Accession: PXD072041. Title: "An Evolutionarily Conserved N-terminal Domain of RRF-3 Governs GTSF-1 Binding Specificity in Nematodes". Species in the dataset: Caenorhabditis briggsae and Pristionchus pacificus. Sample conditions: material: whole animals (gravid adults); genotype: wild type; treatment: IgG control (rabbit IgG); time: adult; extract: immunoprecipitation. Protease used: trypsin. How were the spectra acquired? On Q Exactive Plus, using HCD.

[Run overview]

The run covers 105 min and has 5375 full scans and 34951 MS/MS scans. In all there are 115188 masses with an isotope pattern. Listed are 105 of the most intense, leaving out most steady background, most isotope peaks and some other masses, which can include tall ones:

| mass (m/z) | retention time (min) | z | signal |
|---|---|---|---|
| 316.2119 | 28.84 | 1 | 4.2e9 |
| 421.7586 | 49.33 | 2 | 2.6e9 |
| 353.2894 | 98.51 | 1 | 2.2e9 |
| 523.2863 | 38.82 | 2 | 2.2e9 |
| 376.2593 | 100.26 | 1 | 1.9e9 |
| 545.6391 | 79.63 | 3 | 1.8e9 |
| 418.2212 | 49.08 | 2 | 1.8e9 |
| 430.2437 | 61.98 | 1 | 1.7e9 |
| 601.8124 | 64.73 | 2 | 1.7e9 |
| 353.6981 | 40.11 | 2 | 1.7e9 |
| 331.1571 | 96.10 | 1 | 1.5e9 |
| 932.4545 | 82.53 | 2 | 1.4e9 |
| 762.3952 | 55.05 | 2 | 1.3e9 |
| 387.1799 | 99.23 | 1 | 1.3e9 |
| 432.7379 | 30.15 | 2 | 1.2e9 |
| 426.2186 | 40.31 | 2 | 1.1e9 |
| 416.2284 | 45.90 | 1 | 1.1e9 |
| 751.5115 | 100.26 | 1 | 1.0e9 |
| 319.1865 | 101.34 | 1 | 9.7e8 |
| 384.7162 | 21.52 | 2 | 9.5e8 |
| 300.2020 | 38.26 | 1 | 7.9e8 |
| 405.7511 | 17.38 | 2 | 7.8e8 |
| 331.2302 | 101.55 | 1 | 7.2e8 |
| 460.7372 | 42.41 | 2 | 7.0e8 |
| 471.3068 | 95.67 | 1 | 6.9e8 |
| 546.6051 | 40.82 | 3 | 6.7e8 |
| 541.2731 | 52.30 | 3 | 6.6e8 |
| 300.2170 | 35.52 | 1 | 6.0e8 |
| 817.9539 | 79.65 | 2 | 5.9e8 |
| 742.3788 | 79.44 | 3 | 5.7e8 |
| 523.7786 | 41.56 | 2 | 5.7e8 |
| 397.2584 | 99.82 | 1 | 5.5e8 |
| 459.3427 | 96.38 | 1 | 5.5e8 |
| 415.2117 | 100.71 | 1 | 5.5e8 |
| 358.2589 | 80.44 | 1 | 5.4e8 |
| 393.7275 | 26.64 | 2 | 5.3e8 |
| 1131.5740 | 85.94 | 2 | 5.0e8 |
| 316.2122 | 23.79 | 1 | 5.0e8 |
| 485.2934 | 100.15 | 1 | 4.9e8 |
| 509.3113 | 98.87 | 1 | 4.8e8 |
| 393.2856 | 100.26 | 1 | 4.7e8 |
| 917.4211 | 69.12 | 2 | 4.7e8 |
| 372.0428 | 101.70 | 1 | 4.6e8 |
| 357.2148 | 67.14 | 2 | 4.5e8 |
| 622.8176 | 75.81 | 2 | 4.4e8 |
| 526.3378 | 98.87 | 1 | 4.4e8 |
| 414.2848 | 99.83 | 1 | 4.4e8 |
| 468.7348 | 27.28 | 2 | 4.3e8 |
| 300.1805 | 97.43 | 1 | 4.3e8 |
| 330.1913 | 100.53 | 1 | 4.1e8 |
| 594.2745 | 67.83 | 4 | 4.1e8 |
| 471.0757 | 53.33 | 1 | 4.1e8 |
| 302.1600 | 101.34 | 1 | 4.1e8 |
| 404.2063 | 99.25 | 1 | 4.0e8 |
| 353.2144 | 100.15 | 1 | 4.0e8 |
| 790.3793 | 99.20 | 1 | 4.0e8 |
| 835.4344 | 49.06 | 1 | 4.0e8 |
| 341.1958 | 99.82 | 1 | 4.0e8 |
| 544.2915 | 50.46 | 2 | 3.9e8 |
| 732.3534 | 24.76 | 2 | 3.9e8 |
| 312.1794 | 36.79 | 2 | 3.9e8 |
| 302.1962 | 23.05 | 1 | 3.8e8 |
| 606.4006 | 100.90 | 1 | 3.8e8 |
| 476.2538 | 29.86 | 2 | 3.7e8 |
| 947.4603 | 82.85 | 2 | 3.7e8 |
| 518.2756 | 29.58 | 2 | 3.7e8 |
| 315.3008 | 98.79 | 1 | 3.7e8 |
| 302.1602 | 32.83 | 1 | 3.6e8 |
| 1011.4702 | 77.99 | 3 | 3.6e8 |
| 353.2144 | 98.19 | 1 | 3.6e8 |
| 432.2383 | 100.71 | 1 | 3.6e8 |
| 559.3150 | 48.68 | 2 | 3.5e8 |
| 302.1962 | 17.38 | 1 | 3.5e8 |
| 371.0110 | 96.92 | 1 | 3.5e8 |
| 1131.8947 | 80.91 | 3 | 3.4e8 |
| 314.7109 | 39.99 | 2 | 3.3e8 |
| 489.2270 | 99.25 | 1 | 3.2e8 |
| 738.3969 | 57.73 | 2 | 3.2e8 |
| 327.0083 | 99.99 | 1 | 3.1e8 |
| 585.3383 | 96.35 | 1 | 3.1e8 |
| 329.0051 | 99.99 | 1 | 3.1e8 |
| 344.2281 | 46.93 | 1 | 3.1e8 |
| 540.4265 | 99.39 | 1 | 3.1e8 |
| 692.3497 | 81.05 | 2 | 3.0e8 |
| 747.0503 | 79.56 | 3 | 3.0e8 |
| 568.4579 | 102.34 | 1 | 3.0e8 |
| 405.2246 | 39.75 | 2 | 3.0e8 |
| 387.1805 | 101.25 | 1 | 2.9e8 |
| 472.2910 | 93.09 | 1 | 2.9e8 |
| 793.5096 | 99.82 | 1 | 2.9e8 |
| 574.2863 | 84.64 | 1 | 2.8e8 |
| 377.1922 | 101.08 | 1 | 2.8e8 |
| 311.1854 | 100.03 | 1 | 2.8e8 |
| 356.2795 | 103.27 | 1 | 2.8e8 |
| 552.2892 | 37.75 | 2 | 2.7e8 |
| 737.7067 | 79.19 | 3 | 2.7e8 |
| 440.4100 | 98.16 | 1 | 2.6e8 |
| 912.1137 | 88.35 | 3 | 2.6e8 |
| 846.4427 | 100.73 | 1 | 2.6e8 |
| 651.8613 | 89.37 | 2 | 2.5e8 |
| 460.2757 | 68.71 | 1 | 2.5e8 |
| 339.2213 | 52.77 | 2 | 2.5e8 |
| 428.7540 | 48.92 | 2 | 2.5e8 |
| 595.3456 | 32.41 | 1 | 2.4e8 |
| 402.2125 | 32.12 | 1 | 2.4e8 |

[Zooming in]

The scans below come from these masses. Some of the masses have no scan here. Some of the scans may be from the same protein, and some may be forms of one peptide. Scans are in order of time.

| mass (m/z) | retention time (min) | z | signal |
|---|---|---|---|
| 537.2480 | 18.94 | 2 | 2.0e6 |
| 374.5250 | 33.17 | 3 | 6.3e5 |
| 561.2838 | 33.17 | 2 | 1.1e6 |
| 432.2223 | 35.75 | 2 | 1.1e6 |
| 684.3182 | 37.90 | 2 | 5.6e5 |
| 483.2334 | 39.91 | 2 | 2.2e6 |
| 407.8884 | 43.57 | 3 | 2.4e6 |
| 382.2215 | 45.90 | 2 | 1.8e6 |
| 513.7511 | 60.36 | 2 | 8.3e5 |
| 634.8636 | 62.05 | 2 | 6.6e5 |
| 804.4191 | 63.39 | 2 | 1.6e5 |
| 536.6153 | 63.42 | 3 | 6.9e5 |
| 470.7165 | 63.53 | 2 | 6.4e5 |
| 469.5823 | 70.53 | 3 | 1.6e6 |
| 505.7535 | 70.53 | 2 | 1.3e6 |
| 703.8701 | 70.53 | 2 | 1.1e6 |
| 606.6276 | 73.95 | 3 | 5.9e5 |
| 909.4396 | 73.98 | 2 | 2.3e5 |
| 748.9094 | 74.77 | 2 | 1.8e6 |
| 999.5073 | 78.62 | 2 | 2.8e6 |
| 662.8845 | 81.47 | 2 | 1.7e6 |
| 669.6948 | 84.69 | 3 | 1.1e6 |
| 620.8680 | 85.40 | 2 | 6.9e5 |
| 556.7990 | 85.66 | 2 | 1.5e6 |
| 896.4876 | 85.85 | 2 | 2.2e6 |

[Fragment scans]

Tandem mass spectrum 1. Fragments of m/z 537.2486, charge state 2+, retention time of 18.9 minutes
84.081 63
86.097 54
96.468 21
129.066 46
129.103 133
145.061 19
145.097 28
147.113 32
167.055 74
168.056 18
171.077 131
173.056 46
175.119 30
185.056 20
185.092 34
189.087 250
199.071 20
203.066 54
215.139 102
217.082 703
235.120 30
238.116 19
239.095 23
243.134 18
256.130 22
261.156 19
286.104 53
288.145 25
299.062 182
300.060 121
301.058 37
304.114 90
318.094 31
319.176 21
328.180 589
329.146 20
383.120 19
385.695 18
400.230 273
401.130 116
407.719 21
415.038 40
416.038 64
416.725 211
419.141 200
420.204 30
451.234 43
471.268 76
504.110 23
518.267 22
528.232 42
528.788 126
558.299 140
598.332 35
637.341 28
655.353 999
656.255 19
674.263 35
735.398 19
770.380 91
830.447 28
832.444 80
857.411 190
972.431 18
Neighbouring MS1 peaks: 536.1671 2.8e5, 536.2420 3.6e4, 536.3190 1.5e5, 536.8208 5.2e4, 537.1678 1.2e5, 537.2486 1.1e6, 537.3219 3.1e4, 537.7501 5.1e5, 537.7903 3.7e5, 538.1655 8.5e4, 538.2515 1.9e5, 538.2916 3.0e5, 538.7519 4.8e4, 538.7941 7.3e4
What each peak is:
y1	175.119
y4	400.230
y5	471.268
y6	558.299
y7	655.353
y7++	328.180
y8	770.380
y8++	385.695
y9	857.411
y10	972.431
b2	217.082
b3	304.114
b4	419.141
b7	674.263
y7-H2O	637.341
y7-H2O++	319.176
y9-H2O++	420.204
b2-H2O	199.071
b3-H2O	286.104
b4-H2O	401.130
b7-H2O	656.255
a2	189.087
int(AG)	129.066
int(DS-H2O)	185.056
int(PS)	185.092
int(DS)	203.066
int(PSA-H2O)	238.116
int(PSA)	256.130
int(DSD)	318.094
Match: TDSDPSAPAGR, probability 0.99

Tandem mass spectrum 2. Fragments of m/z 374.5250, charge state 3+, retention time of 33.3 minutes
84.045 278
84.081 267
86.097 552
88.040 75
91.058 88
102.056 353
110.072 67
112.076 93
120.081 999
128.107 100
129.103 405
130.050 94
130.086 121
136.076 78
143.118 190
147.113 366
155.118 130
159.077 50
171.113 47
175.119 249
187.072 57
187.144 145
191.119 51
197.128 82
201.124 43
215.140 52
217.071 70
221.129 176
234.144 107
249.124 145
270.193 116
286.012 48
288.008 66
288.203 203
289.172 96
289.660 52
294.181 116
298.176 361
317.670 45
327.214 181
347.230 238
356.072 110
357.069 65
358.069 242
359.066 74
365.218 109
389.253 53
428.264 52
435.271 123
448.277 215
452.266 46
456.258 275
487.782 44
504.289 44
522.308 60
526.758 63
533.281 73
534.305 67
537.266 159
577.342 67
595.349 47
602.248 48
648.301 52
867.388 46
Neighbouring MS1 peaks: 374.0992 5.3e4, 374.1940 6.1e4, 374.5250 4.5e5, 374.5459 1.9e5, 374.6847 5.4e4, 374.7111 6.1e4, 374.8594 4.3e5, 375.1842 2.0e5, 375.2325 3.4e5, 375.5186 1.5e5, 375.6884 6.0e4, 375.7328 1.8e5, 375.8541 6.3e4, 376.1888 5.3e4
What each peak is:
y1	147.113
y2	294.181
y3	365.218
y5	537.266
b2	270.193
b3	327.214
b4	456.258
y1-H2O	129.103
y1-NH3	130.086
y6-H2O	648.301
a4	428.264
immonium E-H2O	84.045
immonium K-NH3	84.081
immonium L/I	86.097
immonium D	88.040
immonium E	102.056
immonium F	120.081
Match: RIGEEGDAFK, probability 0.99

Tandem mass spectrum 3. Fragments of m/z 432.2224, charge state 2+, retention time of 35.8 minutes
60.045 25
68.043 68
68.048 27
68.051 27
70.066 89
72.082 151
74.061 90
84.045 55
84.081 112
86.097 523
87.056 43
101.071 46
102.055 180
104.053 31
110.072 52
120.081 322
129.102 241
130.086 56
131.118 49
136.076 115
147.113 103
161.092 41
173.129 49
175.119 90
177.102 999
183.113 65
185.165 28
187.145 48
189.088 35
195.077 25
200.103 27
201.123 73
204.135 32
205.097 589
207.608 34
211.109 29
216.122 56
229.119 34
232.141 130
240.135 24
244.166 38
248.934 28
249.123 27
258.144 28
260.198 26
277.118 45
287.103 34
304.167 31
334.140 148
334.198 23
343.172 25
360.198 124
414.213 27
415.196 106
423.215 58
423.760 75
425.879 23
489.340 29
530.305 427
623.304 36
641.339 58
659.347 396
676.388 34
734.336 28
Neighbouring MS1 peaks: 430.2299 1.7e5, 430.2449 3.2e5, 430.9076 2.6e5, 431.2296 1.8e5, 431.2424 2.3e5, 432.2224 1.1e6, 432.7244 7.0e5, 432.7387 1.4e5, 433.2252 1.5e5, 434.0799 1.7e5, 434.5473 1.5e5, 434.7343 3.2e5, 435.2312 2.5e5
What each peak is:
y1	175.119
y2	232.141
y3	360.198
y4++	216.122
y5	530.305
y6	659.347
b2	205.097
b3	334.140
y3-NH3	343.172
y4-NH3	414.213
y4-NH3++	207.608
y6-H2O	641.339
b4-H2O	415.196
a2	177.102
prec-H2O++	423.215
int(AQ)	200.103
int(EV-CO)	201.123
int(EV-H2O)	211.109
int(EV)	229.119
int(FE-CO)	249.123
int(FE)	277.118
immonium V	72.082
immonium E-H2O	84.045
immonium Q	101.071
immonium E	102.055
immonium F	120.081
Match: GFEVAQGR, probability 0.99

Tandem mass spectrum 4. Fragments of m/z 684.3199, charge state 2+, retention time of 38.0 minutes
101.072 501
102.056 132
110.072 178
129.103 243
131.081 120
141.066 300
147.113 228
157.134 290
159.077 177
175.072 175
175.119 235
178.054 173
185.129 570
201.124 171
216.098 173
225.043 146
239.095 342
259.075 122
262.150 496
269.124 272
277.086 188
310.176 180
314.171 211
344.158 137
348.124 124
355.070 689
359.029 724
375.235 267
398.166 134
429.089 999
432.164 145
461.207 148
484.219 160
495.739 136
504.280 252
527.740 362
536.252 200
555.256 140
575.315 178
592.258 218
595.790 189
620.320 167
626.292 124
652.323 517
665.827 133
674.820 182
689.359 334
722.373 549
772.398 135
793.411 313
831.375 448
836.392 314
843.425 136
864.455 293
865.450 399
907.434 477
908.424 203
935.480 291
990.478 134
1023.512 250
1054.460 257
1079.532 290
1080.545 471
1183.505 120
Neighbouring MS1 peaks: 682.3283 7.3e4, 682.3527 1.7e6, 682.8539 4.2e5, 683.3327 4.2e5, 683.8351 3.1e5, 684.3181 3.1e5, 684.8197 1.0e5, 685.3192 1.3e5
What each peak is:
y1	175.119
y2	262.150
y3	375.235
y4	504.280
y5	575.315
y6	689.359
y7	836.392
y8	907.434
y9	1054.460
y9++	527.740
y10	1183.505
y10++	592.258
b2	185.129
b3	314.171
b4	461.207
y7-CH4SO	772.398
y9-CH4SO++	495.739
a2	157.134
prec-CH4SO++	652.323
int(AEM(+15.99))	348.124
immonium E	102.056
Match: LAEM(+15.99)AM(+15.99)NAELSR, probability 0.99

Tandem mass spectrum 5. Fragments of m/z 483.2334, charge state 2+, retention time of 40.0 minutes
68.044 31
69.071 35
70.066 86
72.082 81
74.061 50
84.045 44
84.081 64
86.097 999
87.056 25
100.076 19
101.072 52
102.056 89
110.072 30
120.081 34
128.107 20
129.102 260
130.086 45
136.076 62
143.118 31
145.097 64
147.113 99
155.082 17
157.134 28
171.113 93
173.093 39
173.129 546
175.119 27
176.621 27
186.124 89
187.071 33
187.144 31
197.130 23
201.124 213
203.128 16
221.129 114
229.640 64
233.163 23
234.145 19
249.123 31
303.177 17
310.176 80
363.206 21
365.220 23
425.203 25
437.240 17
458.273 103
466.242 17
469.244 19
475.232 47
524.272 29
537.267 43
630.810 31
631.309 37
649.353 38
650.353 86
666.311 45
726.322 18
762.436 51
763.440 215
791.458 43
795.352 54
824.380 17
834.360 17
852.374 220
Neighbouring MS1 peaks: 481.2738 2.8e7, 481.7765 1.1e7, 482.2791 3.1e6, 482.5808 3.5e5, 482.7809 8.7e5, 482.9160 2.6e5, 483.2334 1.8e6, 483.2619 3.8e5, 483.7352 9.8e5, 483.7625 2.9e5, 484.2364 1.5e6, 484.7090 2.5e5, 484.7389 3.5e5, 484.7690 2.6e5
Compared with scan 2, the neutral mass is about 156.10 Da lighter. The peaks in common include that scan's y1, y3 and y5. Shifted by that mass: scan 2's b3 to 171.113 (b2 here).
What each peak is:
y1	147.113
y3	365.220
y5	537.267
y6	666.311
y7	795.352
y8	852.374
b2	171.113
y1-H2O	129.102
y1-NH3	130.086
y8-H2O	834.360
a2	143.118
immonium E-H2O	84.045
immonium K-NH3	84.081
immonium L/I	86.097
immonium E	102.056
immonium F	120.081
Match: IGEEGDAFK, probability 0.99

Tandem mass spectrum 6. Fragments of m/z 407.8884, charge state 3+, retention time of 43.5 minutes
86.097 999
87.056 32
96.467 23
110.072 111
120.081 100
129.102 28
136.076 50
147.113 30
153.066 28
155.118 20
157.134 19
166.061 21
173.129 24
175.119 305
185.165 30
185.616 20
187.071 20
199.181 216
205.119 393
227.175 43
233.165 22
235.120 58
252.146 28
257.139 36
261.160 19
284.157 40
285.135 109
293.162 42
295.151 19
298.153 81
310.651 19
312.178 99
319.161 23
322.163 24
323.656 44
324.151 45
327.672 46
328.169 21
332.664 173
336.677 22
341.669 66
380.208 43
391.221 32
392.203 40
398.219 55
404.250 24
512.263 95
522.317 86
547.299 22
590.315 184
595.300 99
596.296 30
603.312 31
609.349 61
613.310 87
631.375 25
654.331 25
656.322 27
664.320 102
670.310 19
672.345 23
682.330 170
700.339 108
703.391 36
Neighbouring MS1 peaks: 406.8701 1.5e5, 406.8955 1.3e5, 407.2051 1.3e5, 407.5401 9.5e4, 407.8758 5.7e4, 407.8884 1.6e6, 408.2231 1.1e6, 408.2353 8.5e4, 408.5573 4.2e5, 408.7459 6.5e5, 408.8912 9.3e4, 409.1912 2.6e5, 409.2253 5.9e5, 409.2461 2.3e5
What each peak is:
y1	175.119
y2	312.178
y3++	205.119
y4	522.317
y5	609.349
b2	285.135
b3	398.219
b4	512.263
b5	613.310
b6	700.339
y2-NH3	295.151
y3-H2O	391.221
y3-NH3	392.203
b3-H2O	380.208
b5-H2O	595.300
b5-H2O++	298.153
b6-H2O	682.330
b6-H2O++	341.669
a2	257.139
a6	672.345
int(FL-CO)	233.165
int(PH)	235.120
int(FL)	261.160
immonium L/I	86.097
immonium N	87.056
immonium H	110.072
immonium F	120.081
Match: HFLNTSIPHR, probability 0.99

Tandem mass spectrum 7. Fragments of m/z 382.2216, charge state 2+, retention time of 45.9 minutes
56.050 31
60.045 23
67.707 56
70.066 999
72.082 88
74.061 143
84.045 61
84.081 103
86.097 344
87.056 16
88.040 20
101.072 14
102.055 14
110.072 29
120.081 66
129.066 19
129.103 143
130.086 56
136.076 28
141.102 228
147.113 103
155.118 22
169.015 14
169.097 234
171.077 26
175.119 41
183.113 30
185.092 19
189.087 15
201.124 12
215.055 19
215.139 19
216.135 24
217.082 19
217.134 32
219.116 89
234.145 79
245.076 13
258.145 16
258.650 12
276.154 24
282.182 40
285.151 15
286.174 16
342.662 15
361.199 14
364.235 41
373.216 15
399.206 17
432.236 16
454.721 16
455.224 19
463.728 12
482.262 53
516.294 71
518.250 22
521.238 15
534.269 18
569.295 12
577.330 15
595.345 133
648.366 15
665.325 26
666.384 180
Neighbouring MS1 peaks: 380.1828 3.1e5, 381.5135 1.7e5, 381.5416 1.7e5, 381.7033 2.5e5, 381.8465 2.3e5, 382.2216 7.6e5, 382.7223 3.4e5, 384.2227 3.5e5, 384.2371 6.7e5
What each peak is:
y1	147.113
y2	234.145
y4	482.262
y5	595.345
y6	666.384
b2	169.097
b3	282.182
y1-H2O	129.103
y1-NH3	130.086
y2-H2O	216.135
y5-H2O	577.330
y6-H2O	648.366
a2	141.102
prec-H2O++	373.216
int(LT)	215.139
int(ALT)	286.174
immonium S	60.045
immonium P	70.066
immonium T	74.061
immonium K-NH3	84.081
immonium L/I	86.097
immonium F	120.081
Match: PALTFSK, probability 0.95

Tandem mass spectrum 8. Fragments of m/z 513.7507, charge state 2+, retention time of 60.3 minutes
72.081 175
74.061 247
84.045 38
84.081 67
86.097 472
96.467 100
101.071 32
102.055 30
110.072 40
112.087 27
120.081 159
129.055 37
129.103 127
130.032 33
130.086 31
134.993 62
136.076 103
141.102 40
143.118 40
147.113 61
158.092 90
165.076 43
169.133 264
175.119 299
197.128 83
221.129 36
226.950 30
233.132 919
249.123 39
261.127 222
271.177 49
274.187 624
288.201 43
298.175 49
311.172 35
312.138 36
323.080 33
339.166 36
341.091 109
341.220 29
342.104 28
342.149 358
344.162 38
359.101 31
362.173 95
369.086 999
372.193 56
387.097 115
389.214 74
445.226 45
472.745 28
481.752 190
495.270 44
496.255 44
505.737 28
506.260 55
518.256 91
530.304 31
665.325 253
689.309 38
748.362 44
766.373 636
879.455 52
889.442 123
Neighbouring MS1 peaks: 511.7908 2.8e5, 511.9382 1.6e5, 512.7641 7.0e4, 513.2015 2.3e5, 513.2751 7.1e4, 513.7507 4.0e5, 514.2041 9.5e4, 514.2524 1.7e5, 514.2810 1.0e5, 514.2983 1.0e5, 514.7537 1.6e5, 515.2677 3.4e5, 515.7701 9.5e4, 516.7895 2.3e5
What each peak is:
y1	175.119
y2	274.187
y3	389.214
y4	518.256
y5	665.325
y6	766.373
y7	879.455
b2	261.127
b3	362.173
y1-NH3	158.092
y6-H2O	748.362
b2-CH4SO	197.128
b3-CH4SO	298.175
b3-H2O	344.162
b6-CH4SO	689.309
a2	233.132
prec-CH4SO++	481.752
int(TF-CO)	221.129
int(TF)	249.123
immonium V	72.081
immonium T	74.061
immonium E-H2O	84.045
immonium L/I	86.097
immonium E	102.055
immonium R-NH3	112.087
immonium F	120.081
Match: M(+15.99)ITFEDVR, probability 0.99

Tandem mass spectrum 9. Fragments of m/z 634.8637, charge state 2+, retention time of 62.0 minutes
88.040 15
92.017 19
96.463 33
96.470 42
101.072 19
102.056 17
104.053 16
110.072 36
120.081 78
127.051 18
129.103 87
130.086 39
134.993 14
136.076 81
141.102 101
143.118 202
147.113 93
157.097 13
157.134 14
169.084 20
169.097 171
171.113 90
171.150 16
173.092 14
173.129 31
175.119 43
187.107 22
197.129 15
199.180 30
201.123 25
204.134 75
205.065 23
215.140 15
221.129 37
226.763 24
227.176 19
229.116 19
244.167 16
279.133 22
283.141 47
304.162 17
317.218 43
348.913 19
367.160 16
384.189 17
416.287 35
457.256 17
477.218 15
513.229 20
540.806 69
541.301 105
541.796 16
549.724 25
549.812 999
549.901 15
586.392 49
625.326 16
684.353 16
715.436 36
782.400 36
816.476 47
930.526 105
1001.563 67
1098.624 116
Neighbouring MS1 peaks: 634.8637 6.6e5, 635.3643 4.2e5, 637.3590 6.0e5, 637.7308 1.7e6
What each peak is:
y1	147.113
y2	204.134
y3	317.218
y4	416.287
y6	586.392
y7	715.436
y8	816.476
y9	930.526
y10	1001.563
y11	1098.624
y11++	549.812
b2	171.113
y1-H2O	129.103
y1-NH3	130.086
y2-NH3	187.107
y9-NH3++	457.256
y11-H2O++	540.806
y11-NH3++	541.301
a2	143.118
int(PA-CO)	141.102
int(PA)	169.097
int(VP)	197.129
int(PAN)	283.141
int(PANT)	384.189
int(PANTE)	513.229
immonium E	102.056
Match: AVPANTEGIVLGK, probability 0.99

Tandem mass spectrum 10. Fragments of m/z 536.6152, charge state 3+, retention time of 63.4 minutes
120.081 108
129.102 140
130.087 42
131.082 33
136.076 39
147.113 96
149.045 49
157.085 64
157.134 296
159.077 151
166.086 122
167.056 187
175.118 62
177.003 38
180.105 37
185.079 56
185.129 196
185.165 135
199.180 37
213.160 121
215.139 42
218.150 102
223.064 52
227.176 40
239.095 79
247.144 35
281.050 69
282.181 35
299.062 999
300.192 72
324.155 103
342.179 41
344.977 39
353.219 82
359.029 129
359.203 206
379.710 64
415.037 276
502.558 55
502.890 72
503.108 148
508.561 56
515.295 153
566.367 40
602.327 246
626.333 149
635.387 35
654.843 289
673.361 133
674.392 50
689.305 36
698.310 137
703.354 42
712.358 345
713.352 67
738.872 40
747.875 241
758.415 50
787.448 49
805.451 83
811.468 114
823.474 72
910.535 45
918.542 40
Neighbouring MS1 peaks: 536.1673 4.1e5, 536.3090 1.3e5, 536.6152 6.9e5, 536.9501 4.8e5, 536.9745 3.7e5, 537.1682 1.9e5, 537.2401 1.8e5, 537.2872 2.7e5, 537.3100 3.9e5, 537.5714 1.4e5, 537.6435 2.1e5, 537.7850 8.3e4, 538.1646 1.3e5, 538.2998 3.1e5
What each peak is:
y1	147.113
y2	218.150
y7	811.468
y8	910.535
y11++	626.333
y12++	654.843
y13++	712.358
y14++	747.875
b2	185.129
y1-H2O	129.102
y1-NH3	130.087
y13-H2O++	703.354
y14-H2O++	738.872
a2	157.134
Match: IADGPDEVHLETIAK, probability 0.99

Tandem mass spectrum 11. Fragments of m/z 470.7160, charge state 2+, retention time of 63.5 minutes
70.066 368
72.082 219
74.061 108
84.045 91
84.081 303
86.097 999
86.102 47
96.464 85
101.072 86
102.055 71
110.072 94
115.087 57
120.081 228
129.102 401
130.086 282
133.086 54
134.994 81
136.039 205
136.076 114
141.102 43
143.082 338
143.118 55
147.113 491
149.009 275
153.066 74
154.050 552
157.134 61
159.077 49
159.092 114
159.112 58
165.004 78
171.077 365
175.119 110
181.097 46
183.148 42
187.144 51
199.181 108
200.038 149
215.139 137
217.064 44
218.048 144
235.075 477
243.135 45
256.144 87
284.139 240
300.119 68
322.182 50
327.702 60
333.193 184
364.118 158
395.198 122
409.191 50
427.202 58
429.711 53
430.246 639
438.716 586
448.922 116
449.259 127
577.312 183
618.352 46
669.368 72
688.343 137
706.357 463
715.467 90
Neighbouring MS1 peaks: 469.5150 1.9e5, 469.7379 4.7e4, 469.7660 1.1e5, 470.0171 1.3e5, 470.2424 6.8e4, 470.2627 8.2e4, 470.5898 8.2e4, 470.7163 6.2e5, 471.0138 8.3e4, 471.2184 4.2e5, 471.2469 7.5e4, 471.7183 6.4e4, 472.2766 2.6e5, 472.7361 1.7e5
What each peak is:
y1	147.113
y2	333.193
y3	430.246
y4	577.312
y5	706.357
y6++	427.202
b2	235.075
b3	364.118
y1-H2O	129.102
y1-NH3	130.086
y5-H2O	688.343
y6-CH4SO++	395.198
b2-CH4SO	171.077
b2-H2O	217.064
b3-CH4SO	300.119
prec-CH4SO++	438.716
immonium P	70.066
immonium E-H2O	84.045
immonium K-NH3	84.081
immonium E	102.055
immonium F	120.081
immonium W	159.092
Match: SM(+15.99)EFPWK, probability 0.99

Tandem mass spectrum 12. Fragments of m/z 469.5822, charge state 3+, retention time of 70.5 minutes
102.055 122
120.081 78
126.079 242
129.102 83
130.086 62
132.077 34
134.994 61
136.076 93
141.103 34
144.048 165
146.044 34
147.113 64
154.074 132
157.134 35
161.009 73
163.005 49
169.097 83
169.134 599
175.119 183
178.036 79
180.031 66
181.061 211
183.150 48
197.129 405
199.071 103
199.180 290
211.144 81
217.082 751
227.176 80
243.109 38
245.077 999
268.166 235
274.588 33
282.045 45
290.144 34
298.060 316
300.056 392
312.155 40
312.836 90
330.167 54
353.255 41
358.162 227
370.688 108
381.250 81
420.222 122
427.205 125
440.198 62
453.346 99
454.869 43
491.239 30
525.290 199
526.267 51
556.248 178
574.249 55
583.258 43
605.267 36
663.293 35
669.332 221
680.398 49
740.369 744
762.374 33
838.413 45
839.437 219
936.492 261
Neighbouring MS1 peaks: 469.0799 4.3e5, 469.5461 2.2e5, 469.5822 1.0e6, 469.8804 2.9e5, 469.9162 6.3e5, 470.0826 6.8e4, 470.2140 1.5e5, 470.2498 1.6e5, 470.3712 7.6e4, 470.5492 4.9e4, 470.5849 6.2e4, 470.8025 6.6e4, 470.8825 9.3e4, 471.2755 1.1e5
What each peak is:
y1	175.119
y2	290.144
y3	427.205
y4	556.248
y5	669.332
y6	740.369
y6++	370.688
y7	839.437
y7++	420.222
y8	936.492
y9++	525.290
b2	245.077
b3	358.162
a2	217.082
a3	330.167
int(PV-CO)	169.134
int(IP-CO)	183.150
int(PV)	197.129
int(II-CO)	199.180
int(IP)	211.144
int(II)	227.176
int(PVA)	268.166
int(IPVA)	381.250
immonium E	102.055
Match: DEIIPVAIEHDR, probability 0.99

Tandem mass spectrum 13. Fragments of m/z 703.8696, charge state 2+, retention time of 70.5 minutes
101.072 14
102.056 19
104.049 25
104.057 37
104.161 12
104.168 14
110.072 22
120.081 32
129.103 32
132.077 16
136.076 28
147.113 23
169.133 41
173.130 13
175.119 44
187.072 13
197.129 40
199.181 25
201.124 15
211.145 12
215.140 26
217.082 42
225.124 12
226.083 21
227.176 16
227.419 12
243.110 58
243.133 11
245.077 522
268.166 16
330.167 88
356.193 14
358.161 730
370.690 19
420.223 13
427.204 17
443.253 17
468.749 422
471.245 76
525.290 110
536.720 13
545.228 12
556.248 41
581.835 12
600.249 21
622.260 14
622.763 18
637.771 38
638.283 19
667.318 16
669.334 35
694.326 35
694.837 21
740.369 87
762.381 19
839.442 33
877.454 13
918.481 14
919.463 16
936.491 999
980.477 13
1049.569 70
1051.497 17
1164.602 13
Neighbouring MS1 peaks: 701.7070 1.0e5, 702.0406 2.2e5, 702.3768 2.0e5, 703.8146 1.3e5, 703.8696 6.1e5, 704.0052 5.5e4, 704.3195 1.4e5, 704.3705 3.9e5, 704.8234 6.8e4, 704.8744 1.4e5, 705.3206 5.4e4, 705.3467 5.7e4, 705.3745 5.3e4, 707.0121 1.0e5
Same neutral mass as scan 12, in a different charge state and at about the same time. Shared peaks include that scan's y4, y5, y6, y6++, y7, y7++, y8 and y9++.
What each peak is:
y1	175.119
y3	427.204
y4	556.248
y5	669.334
y6	740.369
y6++	370.690
y7	839.442
y7++	420.223
y8	936.491
y8++	468.749
y9	1049.569
y9++	525.290
y10++	581.835
b2	245.077
b3	358.161
b4	471.245
y8-H2O	918.481
y8-NH3	919.463
a2	217.082
a3	330.167
a4	443.253
int(PV-CO)	169.133
int(PV)	197.129
int(II-CO)	199.181
int(IP)	211.145
int(EI-CO)	215.140
int(EI-H2O)	225.124
int(II)	227.176
int(EI)	243.133
int(PVA)	268.166
immonium E	102.056
immonium H	110.072
Match: DEIIPVAIEHDR, probability 0.99

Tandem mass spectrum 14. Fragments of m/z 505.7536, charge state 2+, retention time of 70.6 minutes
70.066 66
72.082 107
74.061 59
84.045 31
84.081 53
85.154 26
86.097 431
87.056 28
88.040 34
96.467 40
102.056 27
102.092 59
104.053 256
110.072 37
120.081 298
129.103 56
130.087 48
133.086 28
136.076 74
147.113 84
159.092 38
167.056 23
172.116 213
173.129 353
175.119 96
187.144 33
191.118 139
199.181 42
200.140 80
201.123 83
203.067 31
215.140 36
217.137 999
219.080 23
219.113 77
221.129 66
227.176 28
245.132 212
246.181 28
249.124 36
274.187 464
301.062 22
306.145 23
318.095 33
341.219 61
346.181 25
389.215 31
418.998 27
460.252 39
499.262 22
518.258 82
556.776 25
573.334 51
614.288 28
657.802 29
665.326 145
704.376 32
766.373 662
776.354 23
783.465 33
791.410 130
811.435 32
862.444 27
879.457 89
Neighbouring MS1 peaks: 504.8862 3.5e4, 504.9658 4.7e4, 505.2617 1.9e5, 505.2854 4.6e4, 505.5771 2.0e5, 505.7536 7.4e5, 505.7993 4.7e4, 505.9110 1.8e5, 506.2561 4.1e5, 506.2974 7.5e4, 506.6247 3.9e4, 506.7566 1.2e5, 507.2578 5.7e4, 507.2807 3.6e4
Against scan 8, the neutral mass is about 15.99 Da lighter. The peaks in common include scan 8's y1, y2, y3, y4, y5, y6 and y7. Shifted by that mass: that scan's b2 to 245.132, b3 to 346.181.
What each peak is:
y1	175.119
y2	274.187
y3	389.215
y4	518.258
y5	665.326
y6	766.373
y7	879.457
b2	245.132
b3	346.181
a2	217.137
int(IT-CO)	187.144
int(IT)	215.140
int(TF-CO)	221.129
int(TF)	249.124
immonium V	72.082
immonium T	74.061
immonium E-H2O	84.045
immonium L/I	86.097
immonium D	88.040
immonium E	102.056
immonium M	104.053
immonium F	120.081
Match: MITFEDVR, probability 0.99

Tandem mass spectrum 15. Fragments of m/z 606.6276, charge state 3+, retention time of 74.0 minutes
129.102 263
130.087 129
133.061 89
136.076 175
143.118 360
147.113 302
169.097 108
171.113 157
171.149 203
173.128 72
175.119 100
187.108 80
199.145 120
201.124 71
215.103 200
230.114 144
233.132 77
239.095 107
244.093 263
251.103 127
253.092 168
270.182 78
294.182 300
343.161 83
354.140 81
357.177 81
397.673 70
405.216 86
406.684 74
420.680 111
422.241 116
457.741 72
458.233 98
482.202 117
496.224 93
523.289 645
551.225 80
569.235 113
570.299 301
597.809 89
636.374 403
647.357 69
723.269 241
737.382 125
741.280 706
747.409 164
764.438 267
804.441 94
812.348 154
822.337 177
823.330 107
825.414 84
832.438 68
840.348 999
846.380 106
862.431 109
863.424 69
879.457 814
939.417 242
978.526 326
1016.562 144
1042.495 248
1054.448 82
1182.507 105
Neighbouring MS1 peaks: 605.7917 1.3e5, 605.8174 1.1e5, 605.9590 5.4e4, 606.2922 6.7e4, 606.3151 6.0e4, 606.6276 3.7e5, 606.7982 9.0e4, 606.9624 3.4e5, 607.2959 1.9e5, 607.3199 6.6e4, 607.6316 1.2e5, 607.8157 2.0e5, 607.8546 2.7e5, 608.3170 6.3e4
What each peak is:
y1	147.113
y2	294.182
y3	422.241
y4	523.289
y5	636.374
y6	764.438
y7	879.457
y8	978.526
b2	253.092
b3	354.140
b4	482.202
b5	569.235
b7	741.280
b8	840.348
b8++	420.680
b9	939.417
b10	1054.448
b11	1182.507
y1-H2O	129.102
y1-NH3	130.087
y3-NH3	405.216
y6-NH3	747.409
y7-NH3	862.431
b5-H2O	551.225
b7-H2O	723.269
b8-H2O	822.337
b8-NH3	823.330
int(VV-CO)	171.149
int(VD-CO)	187.108
int(VV)	199.145
int(VD)	215.103
int(TQ)	230.114
int(DQ)	244.093
int(VDQ)	343.161
int(DQI)	357.177
Match: DHTQSN(+0.98)GVVDQITQFK, probability 0.98

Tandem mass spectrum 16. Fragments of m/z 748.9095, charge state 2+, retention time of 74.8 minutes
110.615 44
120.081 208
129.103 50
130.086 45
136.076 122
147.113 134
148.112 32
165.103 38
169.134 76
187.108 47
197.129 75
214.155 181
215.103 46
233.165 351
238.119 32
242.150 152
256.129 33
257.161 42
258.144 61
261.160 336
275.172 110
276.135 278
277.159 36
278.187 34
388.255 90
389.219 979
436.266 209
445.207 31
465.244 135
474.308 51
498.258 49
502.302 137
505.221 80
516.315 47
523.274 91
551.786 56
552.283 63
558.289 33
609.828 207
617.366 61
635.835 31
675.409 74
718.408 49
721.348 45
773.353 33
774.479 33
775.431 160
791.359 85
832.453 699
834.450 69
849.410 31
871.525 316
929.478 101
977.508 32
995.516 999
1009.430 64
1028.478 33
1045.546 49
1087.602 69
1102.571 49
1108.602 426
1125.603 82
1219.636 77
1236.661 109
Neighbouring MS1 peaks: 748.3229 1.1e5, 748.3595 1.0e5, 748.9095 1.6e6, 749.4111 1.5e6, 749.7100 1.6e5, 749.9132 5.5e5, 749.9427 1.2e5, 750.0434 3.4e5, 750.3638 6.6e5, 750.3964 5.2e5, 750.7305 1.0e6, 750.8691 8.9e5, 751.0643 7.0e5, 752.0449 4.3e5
What each peak is:
y1	147.113
y2	275.172
y3	388.255
y4	516.315
y5	617.366
y6	718.408
y7	775.431
y8	832.453
y9	995.516
y9++	498.258
y10	1108.602
y11	1236.661
b2	261.160
b3	389.219
b4	502.302
y1-H2O	129.103
y1-NH3	130.086
y2-H2O	257.161
y2-NH3	258.144
y9-H2O	977.508
y11-NH3	1219.636
y11-H2O++	609.828
a2	233.165
a4	474.308
int(QI-CO)	214.155
int(QI)	242.150
int(FQ)	276.135
int(FQIY)	552.283
immonium F	120.081
immonium Y	136.076
Match: IFQIYGGTTQIQK, probability 0.99

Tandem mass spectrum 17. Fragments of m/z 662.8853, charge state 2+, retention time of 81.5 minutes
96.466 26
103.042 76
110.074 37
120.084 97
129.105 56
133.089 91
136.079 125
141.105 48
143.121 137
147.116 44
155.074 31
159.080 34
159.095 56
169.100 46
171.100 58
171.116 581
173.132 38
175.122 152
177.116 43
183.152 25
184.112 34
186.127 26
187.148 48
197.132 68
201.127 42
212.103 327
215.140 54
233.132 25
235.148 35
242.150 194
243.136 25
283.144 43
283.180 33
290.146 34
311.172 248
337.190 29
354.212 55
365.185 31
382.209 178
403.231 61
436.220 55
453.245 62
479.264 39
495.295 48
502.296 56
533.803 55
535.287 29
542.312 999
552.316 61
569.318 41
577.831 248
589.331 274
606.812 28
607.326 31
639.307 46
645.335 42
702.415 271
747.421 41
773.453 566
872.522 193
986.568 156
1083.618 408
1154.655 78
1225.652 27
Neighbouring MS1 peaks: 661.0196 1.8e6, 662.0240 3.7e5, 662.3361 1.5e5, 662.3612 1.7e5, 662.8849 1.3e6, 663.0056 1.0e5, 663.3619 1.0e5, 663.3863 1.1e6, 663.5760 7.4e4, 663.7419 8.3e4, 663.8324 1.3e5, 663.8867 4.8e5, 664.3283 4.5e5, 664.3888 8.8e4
What each peak is:
y2	290.146
y3	403.231
y4	502.296
y5	589.331
y6	702.415
y7	773.453
y8	872.522
y9	986.568
y10	1083.618
y10++	542.312
y11	1154.655
y11++	577.831
b3	242.150
b5	453.245
b6	552.316
y10-NH3++	533.803
y11-NH3++	569.318
b5-NH3	436.220
b6-NH3	535.287
int(PN)	212.103
int(PNV)	311.172
int(APNV)	382.209
int(PNVAL)	495.295
Match: VAAPNVALSVLDR, probability 0.99

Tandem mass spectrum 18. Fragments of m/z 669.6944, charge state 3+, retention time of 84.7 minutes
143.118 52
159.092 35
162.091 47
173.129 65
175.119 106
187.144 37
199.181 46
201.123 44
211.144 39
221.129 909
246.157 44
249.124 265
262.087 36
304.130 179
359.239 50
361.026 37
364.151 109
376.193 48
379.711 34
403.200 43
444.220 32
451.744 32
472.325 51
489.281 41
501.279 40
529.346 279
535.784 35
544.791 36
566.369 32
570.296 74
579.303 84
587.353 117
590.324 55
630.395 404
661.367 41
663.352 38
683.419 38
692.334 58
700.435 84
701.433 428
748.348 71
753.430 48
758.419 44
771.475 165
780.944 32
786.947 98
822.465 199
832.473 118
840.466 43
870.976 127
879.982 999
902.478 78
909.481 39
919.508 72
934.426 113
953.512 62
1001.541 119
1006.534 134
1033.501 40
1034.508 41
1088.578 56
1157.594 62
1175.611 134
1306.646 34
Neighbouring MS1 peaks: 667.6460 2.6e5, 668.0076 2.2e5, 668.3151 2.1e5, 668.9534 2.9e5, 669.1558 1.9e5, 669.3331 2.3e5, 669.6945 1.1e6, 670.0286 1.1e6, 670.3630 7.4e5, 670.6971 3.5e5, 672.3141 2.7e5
What each peak is:
y1	175.119
y2	246.157
y3	359.239
y4	472.325
y5	529.346
y6	630.395
y7	701.433
y8	832.473
y9	919.508
y10	1006.534
y15++	786.947
y16++	822.465
y17++	879.982
y18++	953.512
b2	249.124
b3	364.151
b6	692.334
b8	902.478
b8++	451.744
b9	1001.541
b9++	501.279
b10	1088.578
b10++	544.791
b11	1175.611
b12	1306.646
y7-H2O	683.419
y17-H2O++	870.976
b10-H2O++	535.784
b11-H2O	1157.594
b11-H2O++	579.303
a2	221.129
int(PL)	211.144
int(DATR)	444.220
Match: TFDATRPLVSSMATGLLAR, probability 0.99

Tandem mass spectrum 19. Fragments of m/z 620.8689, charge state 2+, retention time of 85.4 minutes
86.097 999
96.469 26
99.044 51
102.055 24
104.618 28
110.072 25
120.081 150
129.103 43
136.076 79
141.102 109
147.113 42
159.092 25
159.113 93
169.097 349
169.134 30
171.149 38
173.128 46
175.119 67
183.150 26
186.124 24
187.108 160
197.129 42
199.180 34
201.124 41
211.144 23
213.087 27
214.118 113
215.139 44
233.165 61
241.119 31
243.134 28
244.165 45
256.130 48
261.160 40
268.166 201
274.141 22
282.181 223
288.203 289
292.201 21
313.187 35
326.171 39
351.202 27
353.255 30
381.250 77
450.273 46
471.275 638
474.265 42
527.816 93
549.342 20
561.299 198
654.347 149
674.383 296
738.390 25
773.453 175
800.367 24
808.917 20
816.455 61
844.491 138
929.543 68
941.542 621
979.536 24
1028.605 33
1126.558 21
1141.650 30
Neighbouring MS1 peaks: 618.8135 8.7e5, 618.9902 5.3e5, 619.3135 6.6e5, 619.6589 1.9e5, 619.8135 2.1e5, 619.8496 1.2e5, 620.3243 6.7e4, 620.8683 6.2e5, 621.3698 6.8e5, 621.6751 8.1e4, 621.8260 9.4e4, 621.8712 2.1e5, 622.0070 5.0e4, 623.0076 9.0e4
What each peak is:
y1	175.119
y2	288.203
y4	474.265
y5	561.299
y6	674.383
y7	773.453
y8	844.491
y9	941.542
y9++	471.275
y10++	527.816
y11	1141.650
b2	187.108
b2-H2O	169.097
b3-H2O	282.181
b5-H2O	450.273
b6-H2O	549.342
a2	159.113
int(SL-CO)	173.128
int(LP-CO)	183.150
int(SL)	201.124
int(LP)	211.144
int(PAV)	268.166
int(LPAV)	381.250
immonium L/I	86.097
Match: VSLPAVLSADLR, probability 0.99

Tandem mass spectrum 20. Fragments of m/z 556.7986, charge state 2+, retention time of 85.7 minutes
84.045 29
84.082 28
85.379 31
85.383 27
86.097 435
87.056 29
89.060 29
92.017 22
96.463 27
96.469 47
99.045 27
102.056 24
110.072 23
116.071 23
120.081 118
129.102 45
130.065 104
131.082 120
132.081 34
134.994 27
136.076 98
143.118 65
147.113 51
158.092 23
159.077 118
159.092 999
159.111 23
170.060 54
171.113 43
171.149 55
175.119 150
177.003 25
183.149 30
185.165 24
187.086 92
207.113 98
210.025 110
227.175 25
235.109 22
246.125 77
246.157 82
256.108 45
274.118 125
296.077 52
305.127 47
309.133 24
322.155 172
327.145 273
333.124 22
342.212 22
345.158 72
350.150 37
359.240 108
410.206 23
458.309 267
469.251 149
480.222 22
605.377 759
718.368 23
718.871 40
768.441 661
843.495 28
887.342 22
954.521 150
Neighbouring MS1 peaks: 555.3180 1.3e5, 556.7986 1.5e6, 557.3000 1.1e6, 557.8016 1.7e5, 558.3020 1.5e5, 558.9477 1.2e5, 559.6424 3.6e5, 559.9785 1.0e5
What each peak is:
y1	175.119
y2	246.157
y3	359.240
y4	458.309
y5	605.377
y6	768.441
y7	954.521
b2	159.077
b3	345.158
y1-NH3	158.092
y3-NH3	342.212
y7-NH3++	469.251
b3-H2O	327.145
a2	131.082
int(SW-CO)	246.125
int(SW-H2O)	256.108
int(SW)	274.118
int(WY-CO)	322.155
int(WY)	350.150
int(YFV)	410.206
immonium L/I	86.097
immonium F	120.081
immonium Y	136.076
immonium W	159.092
Match: ASWYFVLAR, probability 0.99

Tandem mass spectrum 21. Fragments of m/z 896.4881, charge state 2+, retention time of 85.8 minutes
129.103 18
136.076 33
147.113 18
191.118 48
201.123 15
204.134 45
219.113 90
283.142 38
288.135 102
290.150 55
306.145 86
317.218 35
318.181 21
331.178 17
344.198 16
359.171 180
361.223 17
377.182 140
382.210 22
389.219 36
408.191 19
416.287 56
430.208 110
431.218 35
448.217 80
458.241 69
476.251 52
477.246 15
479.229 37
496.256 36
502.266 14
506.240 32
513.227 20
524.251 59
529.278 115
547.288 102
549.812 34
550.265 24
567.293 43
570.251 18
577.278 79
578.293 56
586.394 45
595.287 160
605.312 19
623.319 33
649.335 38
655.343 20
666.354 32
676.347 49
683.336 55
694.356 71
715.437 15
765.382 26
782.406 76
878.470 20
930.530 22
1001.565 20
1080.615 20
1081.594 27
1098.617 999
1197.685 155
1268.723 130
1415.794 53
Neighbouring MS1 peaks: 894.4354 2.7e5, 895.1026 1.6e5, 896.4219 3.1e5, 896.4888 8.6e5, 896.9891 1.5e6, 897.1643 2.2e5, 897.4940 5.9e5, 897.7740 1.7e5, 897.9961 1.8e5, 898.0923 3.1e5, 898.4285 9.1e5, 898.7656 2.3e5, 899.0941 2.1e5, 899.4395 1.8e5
Compared with scan 9, this peptide measures about 523.25 Da heavier. Recurring here: that scan's y3, y4, y6, y7, y9, y10, y11 and y11++. Shifted by that mass: that scan's b2 to 694.356 (b7 here).
What each peak is:
y1	147.113
y2	204.134
y3	317.218
y4	416.287
y6	586.394
y7	715.437
y9	930.530
y10	1001.565
y11	1098.617
y11++	549.812
y12	1197.685
y13	1268.723
y14	1415.794
b2	219.113
b3	306.145
b4	377.182
b5	524.251
b6	595.287
b7	694.356
y1-H2O	129.103
y11-H2O	1080.615
y11-NH3	1081.594
b3-H2O	288.135
b4-H2O	359.171
b5-H2O	506.240
b6-H2O	577.278
b7-H2O	676.347
a2	191.118
a5	496.256
a6	567.293
int(PAN)	283.142
int(AFA)	290.150
int(FAV)	318.181
int(VPAN)	382.210
int(AFAV)	389.219
int(PANTE)	513.227
int(PANTEG)	570.251
Match: AFSAFAVPANTEGIVLGK, probability 0.99

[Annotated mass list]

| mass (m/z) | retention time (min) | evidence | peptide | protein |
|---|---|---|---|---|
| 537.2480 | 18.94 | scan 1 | TDSDPSAPAGR | Medium-chain specific acyl-CoA dehydrogenase, mitochondrial (A0A454XRX1) |
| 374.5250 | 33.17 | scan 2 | RIGEEGDAFK | Medium-chain specific acyl-CoA dehydrogenase, mitochondrial (A0A454XRX1) |
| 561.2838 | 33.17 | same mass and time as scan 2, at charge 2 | RIGEEGDAFK | Medium-chain specific acyl-CoA dehydrogenase, mitochondrial (A0A454XRX1) |
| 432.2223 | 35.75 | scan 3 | GFEVAQGR | Acyl-CoA dehydrogenase family member 11 (A0A2A6CRI2) |
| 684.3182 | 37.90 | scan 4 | LAEM(+15.99)AM(+15.99)NAELSR | Medium-chain specific acyl-CoA dehydrogenase, mitochondrial (A0A454XRX1) |
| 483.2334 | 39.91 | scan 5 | IGEEGDAFK | Medium-chain specific acyl-CoA dehydrogenase, mitochondrial (A0A454XRX1) |
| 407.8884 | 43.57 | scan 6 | HFLNTSIPHR | Medium-chain specific acyl-CoA dehydrogenase, mitochondrial (A0A454XRX1) |
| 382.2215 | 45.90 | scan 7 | PALTFSK | Medium-chain specific acyl-CoA dehydrogenase, mitochondrial (A0A454XRX1) |
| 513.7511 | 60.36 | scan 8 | M(+15.99)ITFEDVR | Medium-chain specific acyl-CoA dehydrogenase, mitochondrial (A0A454XRX1) |
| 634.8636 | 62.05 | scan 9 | AVPANTEGIVLGK | Medium-chain specific acyl-CoA dehydrogenase, mitochondrial (A0A454XRX1) |
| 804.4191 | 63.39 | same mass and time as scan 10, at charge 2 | IADGPDEVHLETIAK | Acyl-CoA dehydrogenase family member 11 (A0A2A6CRI2) |
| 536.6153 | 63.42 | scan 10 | IADGPDEVHLETIAK | Acyl-CoA dehydrogenase family member 11 (A0A2A6CRI2) |
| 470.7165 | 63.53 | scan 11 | SM(+15.99)EFPWK | Medium-chain specific acyl-CoA dehydrogenase, mitochondrial (A0A454XRX1) |
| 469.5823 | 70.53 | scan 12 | DEIIPVAIEHDR | Medium-chain specific acyl-CoA dehydrogenase, mitochondrial (A0A454XRX1) |
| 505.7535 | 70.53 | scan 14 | MITFEDVR | Medium-chain specific acyl-CoA dehydrogenase, mitochondrial (A0A454XRX1) |
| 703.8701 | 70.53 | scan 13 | DEIIPVAIEHDR | Medium-chain specific acyl-CoA dehydrogenase, mitochondrial (A0A454XRX1) |
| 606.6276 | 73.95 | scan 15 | DHTQSN(+0.98)GVVDQITQFK | Medium-chain specific acyl-CoA dehydrogenase, mitochondrial (A0A454XRX1) |
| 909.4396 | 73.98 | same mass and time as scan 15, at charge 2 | DHTQSN(+0.98)GVVDQITQFK | Medium-chain specific acyl-CoA dehydrogenase, mitochondrial (A0A454XRX1) |
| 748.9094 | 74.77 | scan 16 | IFQIYGGTTQIQK | Medium-chain specific acyl-CoA dehydrogenase, mitochondrial (A0A454XRX1) |
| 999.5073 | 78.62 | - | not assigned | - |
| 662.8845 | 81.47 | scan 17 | VAAPNVALSVLDR | Acyl-CoA dehydrogenase family member 11 (A0A2A6CRI2) |
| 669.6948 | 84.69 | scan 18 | TFDATRPLVSSMATGLLAR | Medium-chain specific acyl-CoA dehydrogenase, mitochondrial (A0A454XRX1) |
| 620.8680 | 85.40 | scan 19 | VSLPAVLSADLR | Electron transfer flavoprotein subunit beta (A0A8R1UPC4) |
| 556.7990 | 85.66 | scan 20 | ASWYFVLAR | Medium-chain specific acyl-CoA dehydrogenase, mitochondrial (A0A454XRX1) |
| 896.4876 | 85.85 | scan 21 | AFSAFAVPANTEGIVLGK | Medium-chain specific acyl-CoA dehydrogenase, mitochondrial (A0A454XRX1) |

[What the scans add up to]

- Scans 1, 2, 4, 5, 6, 7, 8, 9, 11, 12, 13, 14, 15, 16, 18, 20 and 21: 15 peptides of Medium-chain specific acyl-CoA dehydrogenase, mitochondrial (WBGene00095428, A0A454XRX1, Pristionchus pacificus). These scans cover residues 5-11, 40-58, 67-76, 180-217, 231-238, 244-253, 258-276, 287-314 and 376-388 of its 397 residues.
- Scans 3, 10 and 17: 3 peptides of Acyl-CoA dehydrogenase family member 11 (WBGene00103767, A0A2A6CRI2, Pristionchus pacificus). These scans cover residues 805-812, 897-909 and 937-951 of its 1406 residues.